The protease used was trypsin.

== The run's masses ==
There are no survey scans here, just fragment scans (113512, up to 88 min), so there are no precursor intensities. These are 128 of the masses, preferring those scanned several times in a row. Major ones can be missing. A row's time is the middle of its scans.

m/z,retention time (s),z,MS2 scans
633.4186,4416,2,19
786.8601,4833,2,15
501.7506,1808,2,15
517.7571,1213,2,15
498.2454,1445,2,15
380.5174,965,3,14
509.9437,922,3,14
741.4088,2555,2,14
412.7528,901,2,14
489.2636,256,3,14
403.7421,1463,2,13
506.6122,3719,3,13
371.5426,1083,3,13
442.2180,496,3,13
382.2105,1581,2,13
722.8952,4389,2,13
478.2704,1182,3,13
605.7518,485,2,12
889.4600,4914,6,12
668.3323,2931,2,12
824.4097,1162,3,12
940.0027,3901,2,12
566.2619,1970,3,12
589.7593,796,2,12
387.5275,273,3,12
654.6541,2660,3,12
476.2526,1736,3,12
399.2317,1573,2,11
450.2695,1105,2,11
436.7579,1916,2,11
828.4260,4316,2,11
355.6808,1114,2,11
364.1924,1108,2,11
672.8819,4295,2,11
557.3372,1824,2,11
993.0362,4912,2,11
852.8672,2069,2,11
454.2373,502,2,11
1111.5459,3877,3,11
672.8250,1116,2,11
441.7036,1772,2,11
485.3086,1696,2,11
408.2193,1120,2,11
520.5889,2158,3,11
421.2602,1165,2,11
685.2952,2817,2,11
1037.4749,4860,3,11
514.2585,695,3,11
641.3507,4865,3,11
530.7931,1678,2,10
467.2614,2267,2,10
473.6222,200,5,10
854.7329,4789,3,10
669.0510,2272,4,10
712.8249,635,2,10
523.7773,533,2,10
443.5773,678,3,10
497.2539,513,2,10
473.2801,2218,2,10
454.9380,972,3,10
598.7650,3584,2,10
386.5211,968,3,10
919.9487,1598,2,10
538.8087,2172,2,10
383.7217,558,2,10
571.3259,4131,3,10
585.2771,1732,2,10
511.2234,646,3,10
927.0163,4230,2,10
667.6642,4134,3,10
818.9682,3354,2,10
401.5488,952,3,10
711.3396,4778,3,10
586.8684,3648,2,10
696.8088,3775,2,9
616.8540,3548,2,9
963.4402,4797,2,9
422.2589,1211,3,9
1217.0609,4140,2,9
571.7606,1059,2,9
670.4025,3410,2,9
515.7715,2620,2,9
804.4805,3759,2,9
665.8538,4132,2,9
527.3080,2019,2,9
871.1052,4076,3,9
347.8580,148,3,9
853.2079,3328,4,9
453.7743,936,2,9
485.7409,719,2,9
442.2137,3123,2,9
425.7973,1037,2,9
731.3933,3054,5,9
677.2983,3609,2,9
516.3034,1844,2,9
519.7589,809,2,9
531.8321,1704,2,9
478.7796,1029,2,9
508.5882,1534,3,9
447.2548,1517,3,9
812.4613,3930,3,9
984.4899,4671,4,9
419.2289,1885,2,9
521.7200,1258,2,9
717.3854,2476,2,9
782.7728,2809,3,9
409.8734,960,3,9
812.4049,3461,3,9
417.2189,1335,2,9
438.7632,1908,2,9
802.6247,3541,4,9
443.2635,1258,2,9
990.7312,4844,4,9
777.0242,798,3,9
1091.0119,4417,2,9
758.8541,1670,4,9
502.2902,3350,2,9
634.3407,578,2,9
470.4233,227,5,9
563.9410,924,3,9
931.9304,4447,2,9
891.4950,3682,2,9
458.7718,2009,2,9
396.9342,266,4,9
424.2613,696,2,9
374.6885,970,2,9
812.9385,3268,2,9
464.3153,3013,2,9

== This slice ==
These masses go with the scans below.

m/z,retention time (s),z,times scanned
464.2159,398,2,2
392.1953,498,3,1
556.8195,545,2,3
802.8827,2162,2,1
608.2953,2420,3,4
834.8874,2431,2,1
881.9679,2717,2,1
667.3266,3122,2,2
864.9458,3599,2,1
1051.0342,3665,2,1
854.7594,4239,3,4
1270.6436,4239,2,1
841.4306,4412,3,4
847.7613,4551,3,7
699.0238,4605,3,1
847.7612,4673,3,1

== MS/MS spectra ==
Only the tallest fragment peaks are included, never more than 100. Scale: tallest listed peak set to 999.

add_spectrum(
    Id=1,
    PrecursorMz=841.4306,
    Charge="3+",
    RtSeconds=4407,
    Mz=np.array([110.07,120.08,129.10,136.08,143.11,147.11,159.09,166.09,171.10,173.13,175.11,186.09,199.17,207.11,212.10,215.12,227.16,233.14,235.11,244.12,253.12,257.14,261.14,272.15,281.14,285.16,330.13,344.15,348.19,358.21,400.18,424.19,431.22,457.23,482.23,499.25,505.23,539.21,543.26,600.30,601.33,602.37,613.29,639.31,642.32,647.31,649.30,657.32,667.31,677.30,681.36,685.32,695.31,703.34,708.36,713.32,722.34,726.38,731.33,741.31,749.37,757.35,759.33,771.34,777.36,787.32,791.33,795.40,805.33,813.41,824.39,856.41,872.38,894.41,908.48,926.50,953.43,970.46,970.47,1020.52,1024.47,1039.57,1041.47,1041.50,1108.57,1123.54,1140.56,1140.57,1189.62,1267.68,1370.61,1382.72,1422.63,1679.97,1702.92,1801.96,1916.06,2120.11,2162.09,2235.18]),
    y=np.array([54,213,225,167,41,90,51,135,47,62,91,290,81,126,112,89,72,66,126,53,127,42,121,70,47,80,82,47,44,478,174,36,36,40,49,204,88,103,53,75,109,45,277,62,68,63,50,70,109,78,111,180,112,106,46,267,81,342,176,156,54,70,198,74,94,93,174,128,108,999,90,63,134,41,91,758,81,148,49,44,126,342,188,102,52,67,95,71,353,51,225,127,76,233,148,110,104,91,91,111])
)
Annotated peaks:
  358.21 y3 +PNK
  613.29 y6 +DGT[-18.0106]
  726.38 y7 +L
  813.41 y8 +S
  926.50 y9 +L
  1039.57 y10 +L
  1267.68 y12 +DL
  1382.72 y13 +D
  186.09 b2 +AN
  285.16 b3 +V
  400.18 b4 +D
  499.25 b5 +V
  600.30 b6 +T
  970.46 b9 +NQQ
  1041.50 b10 +A
  1140.56 b11 +V
  1370.61 b13 +DD
  708.36 y7-H2O
  795.40 y8-H2O
  908.48 y9-H2O
  482.23 b5-NH3
  824.39 b8-H2O
  953.43 b9-NH3
  1024.47 b10-NH3
  1123.54 b11-NH3
  212.10 internal PN
  330.13 internal VDD
  457.23 internal DDLL
Best match: ANVDVTNQQAVDDLLLSLDGT[-18.0106]PNK 0.50 / ANVDVTNQQAVDDLLLSLD[-18.0106]GTPNK 0.40
The peaks do not settle the modification site.

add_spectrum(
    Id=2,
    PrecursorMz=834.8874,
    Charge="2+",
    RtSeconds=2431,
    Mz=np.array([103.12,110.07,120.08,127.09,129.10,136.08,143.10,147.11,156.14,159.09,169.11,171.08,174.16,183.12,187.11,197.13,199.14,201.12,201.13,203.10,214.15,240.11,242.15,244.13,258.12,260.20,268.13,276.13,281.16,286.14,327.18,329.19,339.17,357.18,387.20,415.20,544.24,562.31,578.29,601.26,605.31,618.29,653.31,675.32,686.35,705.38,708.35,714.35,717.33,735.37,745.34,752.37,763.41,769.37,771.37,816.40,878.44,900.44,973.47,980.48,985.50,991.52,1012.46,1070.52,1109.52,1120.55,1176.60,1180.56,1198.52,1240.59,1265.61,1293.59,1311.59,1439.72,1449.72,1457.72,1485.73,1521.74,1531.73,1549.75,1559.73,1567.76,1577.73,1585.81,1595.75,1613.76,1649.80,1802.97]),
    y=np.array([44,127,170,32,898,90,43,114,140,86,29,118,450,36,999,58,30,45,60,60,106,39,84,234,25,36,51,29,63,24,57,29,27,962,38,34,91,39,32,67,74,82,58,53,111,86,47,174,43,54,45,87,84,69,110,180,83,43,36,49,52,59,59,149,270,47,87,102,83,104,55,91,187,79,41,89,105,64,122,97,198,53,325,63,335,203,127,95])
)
Annotated peaks: -
Best match: not identified

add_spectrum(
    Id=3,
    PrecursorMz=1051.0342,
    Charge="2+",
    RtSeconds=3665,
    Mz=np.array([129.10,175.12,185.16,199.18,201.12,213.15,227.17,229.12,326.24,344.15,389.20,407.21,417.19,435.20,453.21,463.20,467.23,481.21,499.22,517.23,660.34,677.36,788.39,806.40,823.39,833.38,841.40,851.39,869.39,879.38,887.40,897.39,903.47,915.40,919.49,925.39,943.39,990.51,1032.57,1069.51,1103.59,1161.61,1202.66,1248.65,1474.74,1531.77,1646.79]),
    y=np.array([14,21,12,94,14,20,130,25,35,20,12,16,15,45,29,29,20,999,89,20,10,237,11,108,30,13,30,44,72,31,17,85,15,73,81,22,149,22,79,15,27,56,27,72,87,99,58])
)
Annotated peaks:
  175.12 y1 +R
  467.23 y3 +YE
  677.36 y5 +PL
  806.40 y6 +E
  919.49 y7 +L
  1032.57 y8 +L
  1161.61 y9 +E
  1248.65 y10 +S
  1474.74 y12 +PE
  1531.77 y13 +G
  1646.79 y14 +D
  326.24 b3 +IIV
  1069.51 b10
  660.34 y5-NH3
  788.39 y6-H2O
  199.18 a2
  344.15 internal VED
Best match: IIVEDGPESELLEPLYER 0.99

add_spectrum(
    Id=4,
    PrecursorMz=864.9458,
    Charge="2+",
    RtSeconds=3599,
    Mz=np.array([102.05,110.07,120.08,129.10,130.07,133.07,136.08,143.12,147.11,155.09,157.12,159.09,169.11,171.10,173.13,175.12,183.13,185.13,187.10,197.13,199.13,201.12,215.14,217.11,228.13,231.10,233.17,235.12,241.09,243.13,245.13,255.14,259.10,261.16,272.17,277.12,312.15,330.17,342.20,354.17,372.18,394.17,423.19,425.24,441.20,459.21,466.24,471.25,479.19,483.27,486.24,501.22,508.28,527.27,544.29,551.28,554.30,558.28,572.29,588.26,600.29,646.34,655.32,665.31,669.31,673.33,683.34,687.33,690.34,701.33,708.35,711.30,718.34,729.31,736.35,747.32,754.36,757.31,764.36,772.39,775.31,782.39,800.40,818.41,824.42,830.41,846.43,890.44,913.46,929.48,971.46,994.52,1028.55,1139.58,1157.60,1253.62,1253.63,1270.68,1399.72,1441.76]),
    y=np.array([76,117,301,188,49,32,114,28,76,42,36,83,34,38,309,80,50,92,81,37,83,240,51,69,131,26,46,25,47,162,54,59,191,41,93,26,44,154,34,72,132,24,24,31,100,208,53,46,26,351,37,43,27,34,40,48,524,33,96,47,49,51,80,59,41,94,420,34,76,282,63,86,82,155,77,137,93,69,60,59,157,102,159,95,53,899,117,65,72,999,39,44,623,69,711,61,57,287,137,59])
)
Annotated peaks:
  175.12 y1 +R
  272.17 y2 +P
  483.27 y4 +PN
  554.30 y5 +A
  683.34 y6 +E
  830.41 y7 +F
  929.48 y8 +V
  1028.55 y9 +V
  1157.60 y10 +E
  1270.68 y11 +L
  1399.72 y12 +E
  201.12 b2 +SL
  330.17 b3 +E
  459.21 b4 +E
  572.29 b5 +L
  701.33 b6 +E
  800.40 b7 +V
  255.14 y2-NH3
  466.24 y4-NH3
  1139.58 y10-H2O
  1253.63 y11-NH3
  312.15 b3-H2O
  441.20 b4-H2O
  782.39 b7-H2O
  173.13 a2
  277.12 internal FE
  342.20 internal LEV
  354.17 internal LEE-H2O
  372.18 internal LEE
  471.25 internal ELEV
  102.05 imm(E)
  120.08 imm(F)
Best match: SLEELEVVFEAPNPR 0.99

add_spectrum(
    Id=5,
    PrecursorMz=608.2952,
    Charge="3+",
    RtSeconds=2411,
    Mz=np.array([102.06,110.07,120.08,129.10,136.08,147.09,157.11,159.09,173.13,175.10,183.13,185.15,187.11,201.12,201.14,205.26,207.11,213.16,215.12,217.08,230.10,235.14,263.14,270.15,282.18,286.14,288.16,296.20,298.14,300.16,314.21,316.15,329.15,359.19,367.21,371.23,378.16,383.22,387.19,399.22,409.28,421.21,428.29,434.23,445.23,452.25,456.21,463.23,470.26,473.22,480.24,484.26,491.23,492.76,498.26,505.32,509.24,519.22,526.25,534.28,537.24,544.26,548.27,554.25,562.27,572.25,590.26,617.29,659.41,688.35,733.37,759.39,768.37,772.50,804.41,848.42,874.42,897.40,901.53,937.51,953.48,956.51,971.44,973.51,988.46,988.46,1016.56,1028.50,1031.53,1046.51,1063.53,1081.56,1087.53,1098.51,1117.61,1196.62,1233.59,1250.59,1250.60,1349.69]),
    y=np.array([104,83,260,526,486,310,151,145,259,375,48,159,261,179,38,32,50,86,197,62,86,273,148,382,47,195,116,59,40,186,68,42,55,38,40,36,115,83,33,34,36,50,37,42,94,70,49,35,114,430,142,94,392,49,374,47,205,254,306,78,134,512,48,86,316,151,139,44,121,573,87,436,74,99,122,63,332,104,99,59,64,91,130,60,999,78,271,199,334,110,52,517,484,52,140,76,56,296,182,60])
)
Annotated peaks:
  383.22 y3 +AHR
  484.26 y4 +T
  688.35 y6 +FG
  759.39 y7 +A
  874.42 y8 +D
  988.46 y9 +N
  1087.53 y10 +V
  544.26 y10^2+
  1250.59 y11 +Y
  768.37 y14^2+ +ADV
  288.16 b3 +SSL
  359.19 b4 +A
  157.11 y1-H2O
  971.44 y9-NH3
  617.29 y11-NH3^2+
  270.15 b3-H2O
  456.21 b5-H2O
  300.16 internal LAD
  329.15 internal VND
  378.16 internal DVY
  387.19 internal SLAD
  399.22 internal LADV
  110.07 imm(H)
  120.08 imm(F)
  136.08 imm(Y)
Best match: SSLADVYVNDAFGTAHR 0.99

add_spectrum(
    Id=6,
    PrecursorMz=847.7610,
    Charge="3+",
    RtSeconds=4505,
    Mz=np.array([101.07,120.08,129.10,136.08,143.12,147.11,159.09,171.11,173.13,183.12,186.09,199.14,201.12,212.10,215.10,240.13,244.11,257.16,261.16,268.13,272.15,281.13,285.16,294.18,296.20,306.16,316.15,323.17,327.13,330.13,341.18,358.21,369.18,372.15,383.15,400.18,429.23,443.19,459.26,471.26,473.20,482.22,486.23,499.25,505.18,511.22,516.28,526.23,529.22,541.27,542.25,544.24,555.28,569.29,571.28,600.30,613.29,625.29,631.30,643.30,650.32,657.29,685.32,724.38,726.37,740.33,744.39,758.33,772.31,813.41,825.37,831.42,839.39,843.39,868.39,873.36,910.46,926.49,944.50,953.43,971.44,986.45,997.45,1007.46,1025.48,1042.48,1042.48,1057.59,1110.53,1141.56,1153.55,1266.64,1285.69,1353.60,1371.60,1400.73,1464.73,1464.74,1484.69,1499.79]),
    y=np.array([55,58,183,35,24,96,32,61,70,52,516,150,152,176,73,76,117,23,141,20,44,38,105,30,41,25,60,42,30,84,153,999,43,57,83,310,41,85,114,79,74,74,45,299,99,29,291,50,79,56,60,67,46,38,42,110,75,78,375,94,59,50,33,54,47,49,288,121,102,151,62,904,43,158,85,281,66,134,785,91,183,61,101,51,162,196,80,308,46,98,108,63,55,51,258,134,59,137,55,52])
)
Annotated peaks:
  261.16 y2 +NK
  358.21 y3 +P
  459.26 y4 +T
  516.28 y5 +G
  631.30 y6 +D
  316.15 y6^2+
  744.39 y7 +L
  831.42 y8 +S
  944.50 y9 +L
  1057.59 y10 +L
  1285.69 y12 +DL
  1400.73 y13 +D
  1499.79 y14 +V
  186.09 b2 +AN
  285.16 b3 +V
  400.18 b4 +D
  499.25 b5 +V
  600.30 b6 +T
  843.39 b8 +N[+0.9840]Q
  971.44 b9 +Q
  1042.48 b10 +A
  1141.56 b11 +V
  1371.60 b13 +DD
  1484.69 b14 +L
  341.18 y3-NH3
  613.29 y6-H2O
  726.37 y7-H2O
  813.41 y8-H2O
  926.49 y9-H2O
  268.13 b3-NH3
  383.15 b4-NH3
  482.22 b5-NH3
  825.37 b8-H2O
  953.43 b9-H2O
  1353.60 b13-H2O
  257.16 a3
  471.26 a5
  143.12 internal AV-CO
  171.11 internal AV
  173.13 internal VT-CO
  201.12 internal VT
  212.10 internal PN
  215.10 internal VD
  330.13 internal VDD
  443.19 internal N[+0.9840]QQA
  473.20 internal TN[+0.9840]QQ
  101.07 imm(Q)
Best match: ANVDVTN[+0.9840]QQAVDDLLLSLDGTPNK 0.80 / ANVDVTNQ[+0.9840]QAVDDLLLSLDGTPNK 0.20
The peaks do not settle the modification site.

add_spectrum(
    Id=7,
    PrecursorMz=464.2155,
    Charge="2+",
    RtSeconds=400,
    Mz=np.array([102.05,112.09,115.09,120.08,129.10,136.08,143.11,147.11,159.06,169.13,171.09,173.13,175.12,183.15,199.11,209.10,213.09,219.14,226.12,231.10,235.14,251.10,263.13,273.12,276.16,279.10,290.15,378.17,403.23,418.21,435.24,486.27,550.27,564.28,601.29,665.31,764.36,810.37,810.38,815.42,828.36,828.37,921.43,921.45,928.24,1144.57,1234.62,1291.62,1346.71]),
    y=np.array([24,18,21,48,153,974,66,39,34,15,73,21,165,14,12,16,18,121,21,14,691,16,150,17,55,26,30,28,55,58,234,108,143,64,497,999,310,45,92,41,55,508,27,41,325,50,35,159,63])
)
Annotated peaks:
  175.12 y1 +R
  290.15 y2 +D
  403.23 y3 +I
  550.27 y4 +M[+15.9949]
  828.36 y6 +YD
  378.17 b3 +VYD
  273.12 y2-NH3
  486.27 y4-CH4SO
  601.29 y5-CH4SO
  764.36 y6-CH4SO
  235.14 a2
  112.09 imm(R-NH3)
  136.08 imm(Y)
Best match: VYDM[+15.9949]IDR 0.85

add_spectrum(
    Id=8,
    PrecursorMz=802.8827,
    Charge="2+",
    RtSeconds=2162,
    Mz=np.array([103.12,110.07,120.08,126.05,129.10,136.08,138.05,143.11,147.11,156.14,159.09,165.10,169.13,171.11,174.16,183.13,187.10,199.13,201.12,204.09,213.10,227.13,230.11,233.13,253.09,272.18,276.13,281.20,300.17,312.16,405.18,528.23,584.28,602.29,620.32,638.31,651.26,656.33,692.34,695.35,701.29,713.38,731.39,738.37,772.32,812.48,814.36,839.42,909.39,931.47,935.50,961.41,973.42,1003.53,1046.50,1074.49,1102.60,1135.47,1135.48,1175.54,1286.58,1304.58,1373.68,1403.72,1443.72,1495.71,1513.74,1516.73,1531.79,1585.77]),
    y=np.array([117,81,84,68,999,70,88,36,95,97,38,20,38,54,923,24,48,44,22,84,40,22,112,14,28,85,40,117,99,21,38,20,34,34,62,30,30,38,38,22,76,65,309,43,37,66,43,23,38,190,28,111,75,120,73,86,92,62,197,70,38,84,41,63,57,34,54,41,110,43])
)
Annotated peaks:
  620.32 y6
  931.47 y9 +PDV
  1046.50 y10 +D
  1175.54 y11 +E
  1304.58 y12 +E
  300.17 b2 +LW
  129.10 y1-H2O
  1286.58 y12-H2O
  272.18 a2
  159.09 imm(W)
Best match: LWEEDPDVSELSGK isolated at M+1 0.85

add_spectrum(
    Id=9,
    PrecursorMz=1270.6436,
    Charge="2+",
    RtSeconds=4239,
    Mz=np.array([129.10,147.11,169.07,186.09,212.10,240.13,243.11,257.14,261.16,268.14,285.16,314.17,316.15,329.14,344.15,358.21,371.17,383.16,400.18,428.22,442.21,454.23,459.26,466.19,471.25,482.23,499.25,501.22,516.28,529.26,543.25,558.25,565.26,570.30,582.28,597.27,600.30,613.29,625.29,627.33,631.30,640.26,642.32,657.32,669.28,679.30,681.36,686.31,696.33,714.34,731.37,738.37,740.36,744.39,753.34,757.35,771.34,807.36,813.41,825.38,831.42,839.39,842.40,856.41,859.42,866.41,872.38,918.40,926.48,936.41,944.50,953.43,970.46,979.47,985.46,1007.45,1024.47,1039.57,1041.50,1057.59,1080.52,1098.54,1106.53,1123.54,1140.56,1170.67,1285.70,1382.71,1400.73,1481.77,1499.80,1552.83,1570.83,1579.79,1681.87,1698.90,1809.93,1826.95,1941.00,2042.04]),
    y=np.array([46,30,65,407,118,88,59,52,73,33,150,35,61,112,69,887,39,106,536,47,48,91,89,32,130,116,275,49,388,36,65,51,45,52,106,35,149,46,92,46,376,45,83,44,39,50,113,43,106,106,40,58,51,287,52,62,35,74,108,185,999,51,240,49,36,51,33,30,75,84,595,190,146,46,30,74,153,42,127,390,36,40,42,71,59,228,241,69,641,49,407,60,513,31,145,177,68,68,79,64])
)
Annotated peaks:
  147.11 y1 +K
  261.16 y2 +N
  358.21 y3 +P
  459.26 y4 +T
  516.28 y5 +G
  631.30 y6 +D
  744.39 y7 +L
  831.42 y8 +S
  944.50 y9 +L
  1057.59 y10 +L
  1170.67 y11 +L
  1285.70 y12 +D
  1400.73 y13 +D
  1499.80 y14 +V
  1570.83 y15 +A
  1698.90 y16 +Q
  1826.95 y17 +Q
  1941.00 y18 +N
  2042.04 y19 +T
  186.09 b2 +AN
  285.16 b3 +V
  400.18 b4 +D
  499.25 b5 +V
  600.30 b6 +T
  714.34 b7 +N
  842.40 b8 +Q
  970.46 b9 +Q
  1041.50 b10 +A
  1140.56 b11 +V
  129.10 y1-H2O
  613.29 y6-H2O
  813.41 y8-H2O
  1039.57 y10-H2O
  1382.71 y13-H2O
  1552.83 y15-H2O
  1681.87 y16-NH3
  1809.93 y17-NH3
  383.16 b4-NH3
  482.23 b5-NH3
  582.28 b6-H2O
  696.33 b7-H2O
  825.38 b8-NH3
  953.43 b9-NH3
  1024.47 b10-NH3
  1123.54 b11-NH3
  212.10 internal PN
  314.17 internal VDV
  316.15 internal DVT
  344.15 internal TNQ
  371.17 internal NQQ
  442.21 internal NQQA
Best match: ANVDVTNQQAVDDLLLSLDGTPNK 0.99

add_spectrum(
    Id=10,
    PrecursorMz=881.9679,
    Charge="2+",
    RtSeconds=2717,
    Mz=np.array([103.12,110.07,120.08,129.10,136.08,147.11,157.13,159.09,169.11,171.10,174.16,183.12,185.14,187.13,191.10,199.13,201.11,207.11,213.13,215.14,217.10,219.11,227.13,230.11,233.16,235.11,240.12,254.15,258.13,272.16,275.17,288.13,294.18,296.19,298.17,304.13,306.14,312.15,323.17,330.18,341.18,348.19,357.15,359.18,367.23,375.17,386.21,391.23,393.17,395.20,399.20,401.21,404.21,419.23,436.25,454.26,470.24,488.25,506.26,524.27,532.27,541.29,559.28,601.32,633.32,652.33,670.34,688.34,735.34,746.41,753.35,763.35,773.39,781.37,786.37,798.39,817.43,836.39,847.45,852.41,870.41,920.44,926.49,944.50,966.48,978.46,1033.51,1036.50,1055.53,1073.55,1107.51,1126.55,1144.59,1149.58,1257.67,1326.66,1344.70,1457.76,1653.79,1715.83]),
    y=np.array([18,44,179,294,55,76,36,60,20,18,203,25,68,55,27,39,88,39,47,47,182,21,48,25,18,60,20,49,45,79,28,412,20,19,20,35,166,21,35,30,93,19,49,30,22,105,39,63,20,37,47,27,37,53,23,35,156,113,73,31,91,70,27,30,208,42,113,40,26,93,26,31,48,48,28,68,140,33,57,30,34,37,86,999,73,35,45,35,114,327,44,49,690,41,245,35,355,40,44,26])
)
Annotated peaks:
  147.11 y1 +K
  275.17 y2 +Q
  404.21 y3 +E
  532.27 y4 +Q
  633.32 y5 +T
  746.41 y6 +L
  847.45 y7 +T
  944.50 y8 +P
  1073.55 y9 +E
  1144.59 y10 +A
  1257.67 y11 +I
  1344.70 y12 +S
  1457.76 y13 +L
  235.11 b2 +FS
  306.14 b3 +A
  419.23 b4 +L
  506.26 b5 +S
  129.10 y1-H2O
  386.21 y3-H2O
  926.49 y8-H2O
  1055.53 y9-H2O
  217.10 b2-H2O
  288.13 b3-H2O
  488.25 b5-H2O
  207.11 a2
  391.23 a4
  215.14 internal TL
  230.11 internal TQ
  254.15 internal SAL-H2O
  272.16 internal SAL
  670.34 internal PTLTQE
  120.08 imm(F)
Best match: FSALSIAEPTLTQEQK 0.99

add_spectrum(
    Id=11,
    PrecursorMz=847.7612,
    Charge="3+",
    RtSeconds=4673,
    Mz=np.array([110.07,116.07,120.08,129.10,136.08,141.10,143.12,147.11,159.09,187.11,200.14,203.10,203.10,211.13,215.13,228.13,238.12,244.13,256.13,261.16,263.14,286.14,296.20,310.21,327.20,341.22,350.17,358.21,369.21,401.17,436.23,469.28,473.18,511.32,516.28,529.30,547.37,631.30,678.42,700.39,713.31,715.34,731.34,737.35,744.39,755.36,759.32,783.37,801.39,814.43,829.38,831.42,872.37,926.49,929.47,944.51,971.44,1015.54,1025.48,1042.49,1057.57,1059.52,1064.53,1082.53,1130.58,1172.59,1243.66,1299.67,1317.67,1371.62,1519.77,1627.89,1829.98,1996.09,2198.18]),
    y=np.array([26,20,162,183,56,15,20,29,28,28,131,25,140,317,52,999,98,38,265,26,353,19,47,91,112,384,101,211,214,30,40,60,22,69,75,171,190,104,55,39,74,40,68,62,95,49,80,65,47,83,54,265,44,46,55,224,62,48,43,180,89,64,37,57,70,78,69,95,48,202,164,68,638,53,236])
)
Relative to scan 9, this peptide measures about 0.99 Da heavier. Shared peaks include that scan's y2, y3, y5, y6, y7, y8, y9 and y10. Shifted by that mass: that scan's b3 to 286.14, b4 to 401.17, b7 to 715.34, b9 to 971.44, b10 to 1042.49.
Annotated peaks:
  147.11 y1 +K
  261.16 y2 +N
  358.21 y3 +P
  516.28 y5 +GT
  631.30 y6 +D
  744.39 y7 +L
  831.42 y8 +S
  944.51 y9 +L
  1057.57 y10 +L
  529.30 y10^2+
  286.14 b3 +AN[+0.9840]V
  401.17 b4 +D
  715.34 b7 +VTN
  971.44 b9 +QQ
  1042.49 b10 +A
  1371.62 b13 +VDD
  244.13 y2-NH3
  926.49 y9-H2O
  238.12 internal GTP-H2O
  256.13 internal GTP
Best match: AN[+0.9840]VDVTNQQAVDDLLLSLDGTPNK 0.95

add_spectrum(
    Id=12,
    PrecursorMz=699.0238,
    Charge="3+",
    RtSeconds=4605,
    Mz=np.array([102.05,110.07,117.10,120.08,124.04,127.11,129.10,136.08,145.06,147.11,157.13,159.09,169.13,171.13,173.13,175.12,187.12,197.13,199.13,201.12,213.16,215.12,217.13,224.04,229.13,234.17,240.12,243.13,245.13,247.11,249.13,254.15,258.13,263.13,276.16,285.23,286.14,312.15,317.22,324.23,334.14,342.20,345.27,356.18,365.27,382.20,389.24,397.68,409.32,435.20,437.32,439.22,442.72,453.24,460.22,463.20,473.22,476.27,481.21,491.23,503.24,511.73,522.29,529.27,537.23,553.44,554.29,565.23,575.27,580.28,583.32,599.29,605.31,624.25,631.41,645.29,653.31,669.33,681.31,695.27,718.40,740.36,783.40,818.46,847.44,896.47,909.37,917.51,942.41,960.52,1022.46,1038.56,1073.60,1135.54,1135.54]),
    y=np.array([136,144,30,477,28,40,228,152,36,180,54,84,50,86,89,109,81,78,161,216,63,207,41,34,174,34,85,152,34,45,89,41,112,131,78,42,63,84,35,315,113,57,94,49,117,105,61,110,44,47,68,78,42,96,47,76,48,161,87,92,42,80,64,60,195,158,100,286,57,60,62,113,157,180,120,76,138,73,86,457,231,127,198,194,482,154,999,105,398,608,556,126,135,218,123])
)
Annotated peaks:
  147.11 y1 +K
  276.16 y2 +E
  389.24 y3 +I
  476.27 y4 +S
  605.31 y5 +E
  718.40 y6 +I
  847.44 y7 +E
  960.52 y8 +L
  1073.60 y9 +L
  695.27 b7
  397.68 b8^2+ +V
  909.37 b9 +D
  1022.46 b10 +L
  511.73 b10^2+
  1135.54 b11 +L
  129.10 y1-H2O
  286.14 internal DAV
  342.20 internal DLL
  102.05 imm(E)
  110.07 imm(H)
Best match: HNGEADAVDLLLEIESIEK 0.99

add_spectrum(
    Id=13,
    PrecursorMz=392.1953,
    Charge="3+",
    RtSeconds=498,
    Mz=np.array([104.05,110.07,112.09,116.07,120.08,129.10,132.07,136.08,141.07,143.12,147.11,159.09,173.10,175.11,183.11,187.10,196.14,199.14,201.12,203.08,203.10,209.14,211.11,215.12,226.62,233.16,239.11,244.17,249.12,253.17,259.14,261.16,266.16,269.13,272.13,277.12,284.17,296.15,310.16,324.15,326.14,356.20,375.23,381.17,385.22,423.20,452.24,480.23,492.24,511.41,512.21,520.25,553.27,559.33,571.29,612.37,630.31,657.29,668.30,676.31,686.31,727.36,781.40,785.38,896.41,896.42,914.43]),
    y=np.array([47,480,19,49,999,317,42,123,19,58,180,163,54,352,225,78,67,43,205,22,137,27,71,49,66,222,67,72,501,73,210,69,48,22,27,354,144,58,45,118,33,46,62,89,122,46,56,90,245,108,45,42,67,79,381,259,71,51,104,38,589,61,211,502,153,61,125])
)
Annotated peaks:
  284.17 y2 +HK
  385.22 y3 +T
  571.29 y5 +GE
  686.31 y6 +D
  785.38 y7 +V
  914.43 y8 +E
  261.16 b2 +IF
  266.16 y2-H2O
  249.12 y4-NH3^2+
  553.27 y5-H2O
  668.30 y6-H2O
  896.41 y8-H2O
  233.16 a2
  239.11 internal TH
  277.12 internal FE
  110.07 imm(H)
  120.08 imm(F)
Best match: IFEVDGETHK 0.99

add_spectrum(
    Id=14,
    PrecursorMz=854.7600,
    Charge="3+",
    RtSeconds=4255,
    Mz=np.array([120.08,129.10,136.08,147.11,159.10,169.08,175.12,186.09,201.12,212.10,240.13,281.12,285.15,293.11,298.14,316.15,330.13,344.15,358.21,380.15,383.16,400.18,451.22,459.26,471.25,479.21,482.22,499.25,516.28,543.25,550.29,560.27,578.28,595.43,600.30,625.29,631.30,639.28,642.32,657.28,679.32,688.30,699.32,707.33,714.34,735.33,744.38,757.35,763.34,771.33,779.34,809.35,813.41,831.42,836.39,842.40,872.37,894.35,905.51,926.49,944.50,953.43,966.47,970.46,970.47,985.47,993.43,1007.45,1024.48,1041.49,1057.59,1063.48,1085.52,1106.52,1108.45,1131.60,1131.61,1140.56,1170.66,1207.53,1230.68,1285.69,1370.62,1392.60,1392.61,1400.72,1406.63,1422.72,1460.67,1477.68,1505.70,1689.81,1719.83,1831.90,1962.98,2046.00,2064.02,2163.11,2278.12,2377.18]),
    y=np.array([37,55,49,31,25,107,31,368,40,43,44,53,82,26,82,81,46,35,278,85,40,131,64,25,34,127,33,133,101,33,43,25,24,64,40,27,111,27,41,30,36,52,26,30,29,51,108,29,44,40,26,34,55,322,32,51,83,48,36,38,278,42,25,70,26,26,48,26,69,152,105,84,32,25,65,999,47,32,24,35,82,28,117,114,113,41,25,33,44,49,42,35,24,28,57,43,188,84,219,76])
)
Compared with scan 9, this peptide measures about 21.99 Da heavier. Shared peaks include scan 9's y5, y6, y7, y8, y9, y10, y11 and y12. Shifted by that mass: scan 9's y13 to 1422.72, y18 to 1962.98, y19 to 2064.02.
Annotated peaks:
  147.11 y1 +K
  358.21 y3 +PN
  459.26 y4 +T
  516.28 y5 +G
  631.30 y6 +D
  744.38 y7 +L
  831.42 y8 +S
  944.50 y9 +L
  1057.59 y10 +L
  1170.66 y11 +L
  1285.69 y12 +D
  1422.72 y13 +D[+21.9819]
  1962.98 y18
  2064.02 y19 +T
  2163.11 y20 +V
  2278.12 y21 +D
  2377.18 y22 +V
  186.09 b2 +AN
  285.15 b3 +V
  400.18 b4 +D
  499.25 b5 +V
  600.30 b6 +T
  714.34 b7 +N
  842.40 b8 +Q
  970.46 b9 +Q
  1041.49 b10 +A
  1140.56 b11 +V
  1392.60 b13 +D[+21.9819]D
  1505.70 b14 +L
  813.41 y8-H2O
  926.49 y9-H2O
  1831.90 y17-NH3
  2046.00 y19-H2O
  383.16 b4-NH3
  482.22 b5-NH3
  953.43 b9-NH3
  1024.48 b10-NH3
  1477.68 a14
  201.12 internal VT
  212.10 internal PN
  479.21 internal D[+21.9819]DLL
Best match: ANVDVTNQQAVDDLLLSLDGTPNK plus a sodium ion in place of a proton (+21.982 Da), site not determined 0.90

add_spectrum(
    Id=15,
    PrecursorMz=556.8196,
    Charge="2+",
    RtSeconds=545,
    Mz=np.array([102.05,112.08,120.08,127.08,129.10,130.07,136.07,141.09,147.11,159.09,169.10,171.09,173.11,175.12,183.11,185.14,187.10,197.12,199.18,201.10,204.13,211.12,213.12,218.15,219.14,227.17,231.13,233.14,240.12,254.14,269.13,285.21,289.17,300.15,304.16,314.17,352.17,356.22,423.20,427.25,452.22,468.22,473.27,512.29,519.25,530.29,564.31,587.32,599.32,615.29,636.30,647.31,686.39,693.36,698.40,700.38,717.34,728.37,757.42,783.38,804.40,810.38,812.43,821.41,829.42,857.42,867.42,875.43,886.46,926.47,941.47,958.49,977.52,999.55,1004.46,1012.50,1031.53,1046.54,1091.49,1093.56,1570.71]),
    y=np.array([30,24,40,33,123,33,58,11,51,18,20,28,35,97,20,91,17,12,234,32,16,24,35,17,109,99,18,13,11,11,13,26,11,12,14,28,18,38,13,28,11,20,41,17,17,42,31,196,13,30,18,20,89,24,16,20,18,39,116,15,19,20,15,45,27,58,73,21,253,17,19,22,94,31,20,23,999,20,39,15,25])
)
Annotated peaks:
  218.15 y2 +AK
  473.27 y5 +PSA
  530.29 y6 +G
  587.32 y7 +G
  686.39 y8 +V
  757.42 y9 +A
  886.46 y10 +E
  999.55 y11 +I
  356.22 b3 +IIE
  129.10 y1-H2O
  512.29 y6-H2O
  314.17 internal IEA
  102.05 imm(E)
Best match: IIEAVGGPSAAK 0.99
Probably mixed in: VIETSQAENVSHLDK (3+), giving y5 599.32, y7 812.43, y8 941.47, y9 1012.50

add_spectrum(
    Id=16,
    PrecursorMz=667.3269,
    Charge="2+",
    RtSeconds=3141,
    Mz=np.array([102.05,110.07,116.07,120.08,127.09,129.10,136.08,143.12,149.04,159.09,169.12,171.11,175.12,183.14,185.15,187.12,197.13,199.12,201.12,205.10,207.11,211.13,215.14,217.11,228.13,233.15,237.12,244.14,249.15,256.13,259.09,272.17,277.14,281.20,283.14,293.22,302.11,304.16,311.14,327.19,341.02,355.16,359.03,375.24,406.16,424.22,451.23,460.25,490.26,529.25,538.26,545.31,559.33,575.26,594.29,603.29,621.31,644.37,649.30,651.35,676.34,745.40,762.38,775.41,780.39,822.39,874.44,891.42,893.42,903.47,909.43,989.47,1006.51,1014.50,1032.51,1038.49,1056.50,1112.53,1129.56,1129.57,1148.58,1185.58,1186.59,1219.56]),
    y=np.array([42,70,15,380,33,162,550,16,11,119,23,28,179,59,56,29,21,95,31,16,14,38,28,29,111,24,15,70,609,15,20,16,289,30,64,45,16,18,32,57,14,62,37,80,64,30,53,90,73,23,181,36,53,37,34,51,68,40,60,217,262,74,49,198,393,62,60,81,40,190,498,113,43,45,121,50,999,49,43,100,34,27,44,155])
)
Annotated peaks:
  175.12 y1 +R
  375.24 y3 +SI
  490.26 y4 +D
  676.34 y5 +W
  775.41 y6 +V
  903.47 y7 +Q
  1032.51 y8 +E
  1129.56 y9 +P
  1186.59 y10 +G
  205.10 b2 +FG
  1014.50 y8-H2O
  1112.53 y9-NH3
  355.16 internal PEQ
  102.05 imm(E)
  120.08 imm(F)
  159.09 imm(W)
Best match: FGPEQVWDSIR 0.90
Probably mixed in: LYFEELSFER (2+), giving y2 304.16, b3 424.22, y3 451.23, y4 538.26, y5 651.35, y6 780.39, y7 909.43, y8 1056.50, y9 1219.56

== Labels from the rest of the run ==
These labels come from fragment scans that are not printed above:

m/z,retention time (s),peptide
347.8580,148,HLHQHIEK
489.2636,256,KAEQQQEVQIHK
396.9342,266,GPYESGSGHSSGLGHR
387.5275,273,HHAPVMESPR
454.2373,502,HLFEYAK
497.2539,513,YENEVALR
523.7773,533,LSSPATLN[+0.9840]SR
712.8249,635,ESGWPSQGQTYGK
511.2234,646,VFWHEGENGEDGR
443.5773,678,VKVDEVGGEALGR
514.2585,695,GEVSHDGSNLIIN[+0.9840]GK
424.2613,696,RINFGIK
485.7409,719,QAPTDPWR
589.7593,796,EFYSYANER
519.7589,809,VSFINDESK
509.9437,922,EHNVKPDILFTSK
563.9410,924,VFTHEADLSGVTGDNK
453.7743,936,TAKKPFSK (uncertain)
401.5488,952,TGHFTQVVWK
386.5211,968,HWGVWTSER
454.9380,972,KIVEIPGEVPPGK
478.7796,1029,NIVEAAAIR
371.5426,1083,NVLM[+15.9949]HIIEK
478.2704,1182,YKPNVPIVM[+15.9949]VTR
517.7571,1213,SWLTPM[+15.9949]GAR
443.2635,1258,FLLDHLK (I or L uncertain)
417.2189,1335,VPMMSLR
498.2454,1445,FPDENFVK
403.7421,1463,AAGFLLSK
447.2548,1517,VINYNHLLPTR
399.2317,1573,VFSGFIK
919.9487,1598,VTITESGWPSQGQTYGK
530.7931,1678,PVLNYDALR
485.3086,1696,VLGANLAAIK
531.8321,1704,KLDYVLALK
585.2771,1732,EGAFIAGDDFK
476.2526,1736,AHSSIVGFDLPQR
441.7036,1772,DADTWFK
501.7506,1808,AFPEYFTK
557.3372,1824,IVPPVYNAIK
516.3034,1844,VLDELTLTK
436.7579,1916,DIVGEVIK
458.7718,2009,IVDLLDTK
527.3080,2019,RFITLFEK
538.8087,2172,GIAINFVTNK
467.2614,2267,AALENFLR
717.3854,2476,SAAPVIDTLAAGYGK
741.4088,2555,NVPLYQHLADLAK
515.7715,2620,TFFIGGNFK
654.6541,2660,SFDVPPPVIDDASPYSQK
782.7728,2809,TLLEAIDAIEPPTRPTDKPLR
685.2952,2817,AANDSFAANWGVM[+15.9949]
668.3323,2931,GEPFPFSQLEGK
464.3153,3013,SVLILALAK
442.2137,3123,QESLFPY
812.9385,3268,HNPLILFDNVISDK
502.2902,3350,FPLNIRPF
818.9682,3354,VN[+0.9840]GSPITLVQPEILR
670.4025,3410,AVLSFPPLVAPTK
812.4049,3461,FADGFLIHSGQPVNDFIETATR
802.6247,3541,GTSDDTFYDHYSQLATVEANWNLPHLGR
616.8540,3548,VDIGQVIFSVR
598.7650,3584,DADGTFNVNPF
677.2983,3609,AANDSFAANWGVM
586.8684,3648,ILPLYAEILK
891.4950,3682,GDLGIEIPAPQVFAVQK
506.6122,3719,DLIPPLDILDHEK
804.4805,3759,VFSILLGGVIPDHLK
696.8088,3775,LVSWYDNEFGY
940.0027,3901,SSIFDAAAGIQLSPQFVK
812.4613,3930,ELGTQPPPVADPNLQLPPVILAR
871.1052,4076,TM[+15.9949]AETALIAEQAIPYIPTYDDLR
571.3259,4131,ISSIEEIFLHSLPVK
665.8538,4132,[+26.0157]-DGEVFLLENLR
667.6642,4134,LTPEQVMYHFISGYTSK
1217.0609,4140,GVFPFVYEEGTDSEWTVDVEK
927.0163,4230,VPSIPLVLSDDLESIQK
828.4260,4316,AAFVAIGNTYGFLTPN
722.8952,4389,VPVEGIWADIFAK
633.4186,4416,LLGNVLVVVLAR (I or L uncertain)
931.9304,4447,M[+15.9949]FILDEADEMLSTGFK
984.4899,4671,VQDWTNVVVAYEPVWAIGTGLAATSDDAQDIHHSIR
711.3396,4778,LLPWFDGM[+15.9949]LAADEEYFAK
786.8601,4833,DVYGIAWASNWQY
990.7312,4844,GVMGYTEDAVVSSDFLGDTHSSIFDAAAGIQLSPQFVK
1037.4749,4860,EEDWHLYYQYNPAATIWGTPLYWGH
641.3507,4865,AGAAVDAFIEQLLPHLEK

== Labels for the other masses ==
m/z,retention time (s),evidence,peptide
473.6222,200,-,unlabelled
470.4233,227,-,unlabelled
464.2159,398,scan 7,VYDM[+15.9949]IDR
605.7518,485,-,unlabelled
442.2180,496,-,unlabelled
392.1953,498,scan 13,IFEVDGETHK
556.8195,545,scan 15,IIEAVGGPSAAK
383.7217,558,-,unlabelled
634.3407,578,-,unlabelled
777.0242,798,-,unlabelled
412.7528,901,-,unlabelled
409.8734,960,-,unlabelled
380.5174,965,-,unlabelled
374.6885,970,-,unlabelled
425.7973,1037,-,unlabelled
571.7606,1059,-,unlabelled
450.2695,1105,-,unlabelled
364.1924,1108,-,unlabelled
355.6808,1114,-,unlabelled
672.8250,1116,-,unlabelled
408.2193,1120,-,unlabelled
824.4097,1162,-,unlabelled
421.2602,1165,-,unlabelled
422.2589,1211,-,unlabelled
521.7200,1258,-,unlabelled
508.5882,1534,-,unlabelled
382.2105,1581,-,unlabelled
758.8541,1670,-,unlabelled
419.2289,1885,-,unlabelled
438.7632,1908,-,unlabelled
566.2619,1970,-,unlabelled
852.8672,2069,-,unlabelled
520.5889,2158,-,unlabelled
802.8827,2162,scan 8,LWEEDPDVSELSGK isolated at M+1
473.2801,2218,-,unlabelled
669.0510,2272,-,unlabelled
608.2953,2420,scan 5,SSLADVYVNDAFGTAHR
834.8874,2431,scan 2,unlabelled
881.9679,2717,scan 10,FSALSIAEPTLTQEQK
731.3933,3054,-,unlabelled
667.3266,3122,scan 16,FGPEQVWDSIR
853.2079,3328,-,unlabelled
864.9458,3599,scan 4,SLEELEVVFEAPNPR
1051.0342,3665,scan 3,IIVEDGPESELLEPLYER
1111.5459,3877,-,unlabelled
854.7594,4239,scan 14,"ANVDVTNQQAVDDLLLSLDGTPNK plus a sodium ion in place of a proton (+21.982 Da), site not determined"
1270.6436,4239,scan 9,ANVDVTNQQAVDDLLLSLDGTPNK
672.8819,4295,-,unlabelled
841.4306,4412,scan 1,ANVDVTNQQAVDDLLLSLDGT[-18.0106]PNK (site uncertain)
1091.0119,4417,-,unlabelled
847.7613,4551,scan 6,ANVDVTN[+0.9840]QQAVDDLLLSLDGTPNK (site uncertain)
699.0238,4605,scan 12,HNGEADAVDLLLEIESIEK
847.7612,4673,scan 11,AN[+0.9840]VDVTNQQAVDDLLLSLDGTPNK
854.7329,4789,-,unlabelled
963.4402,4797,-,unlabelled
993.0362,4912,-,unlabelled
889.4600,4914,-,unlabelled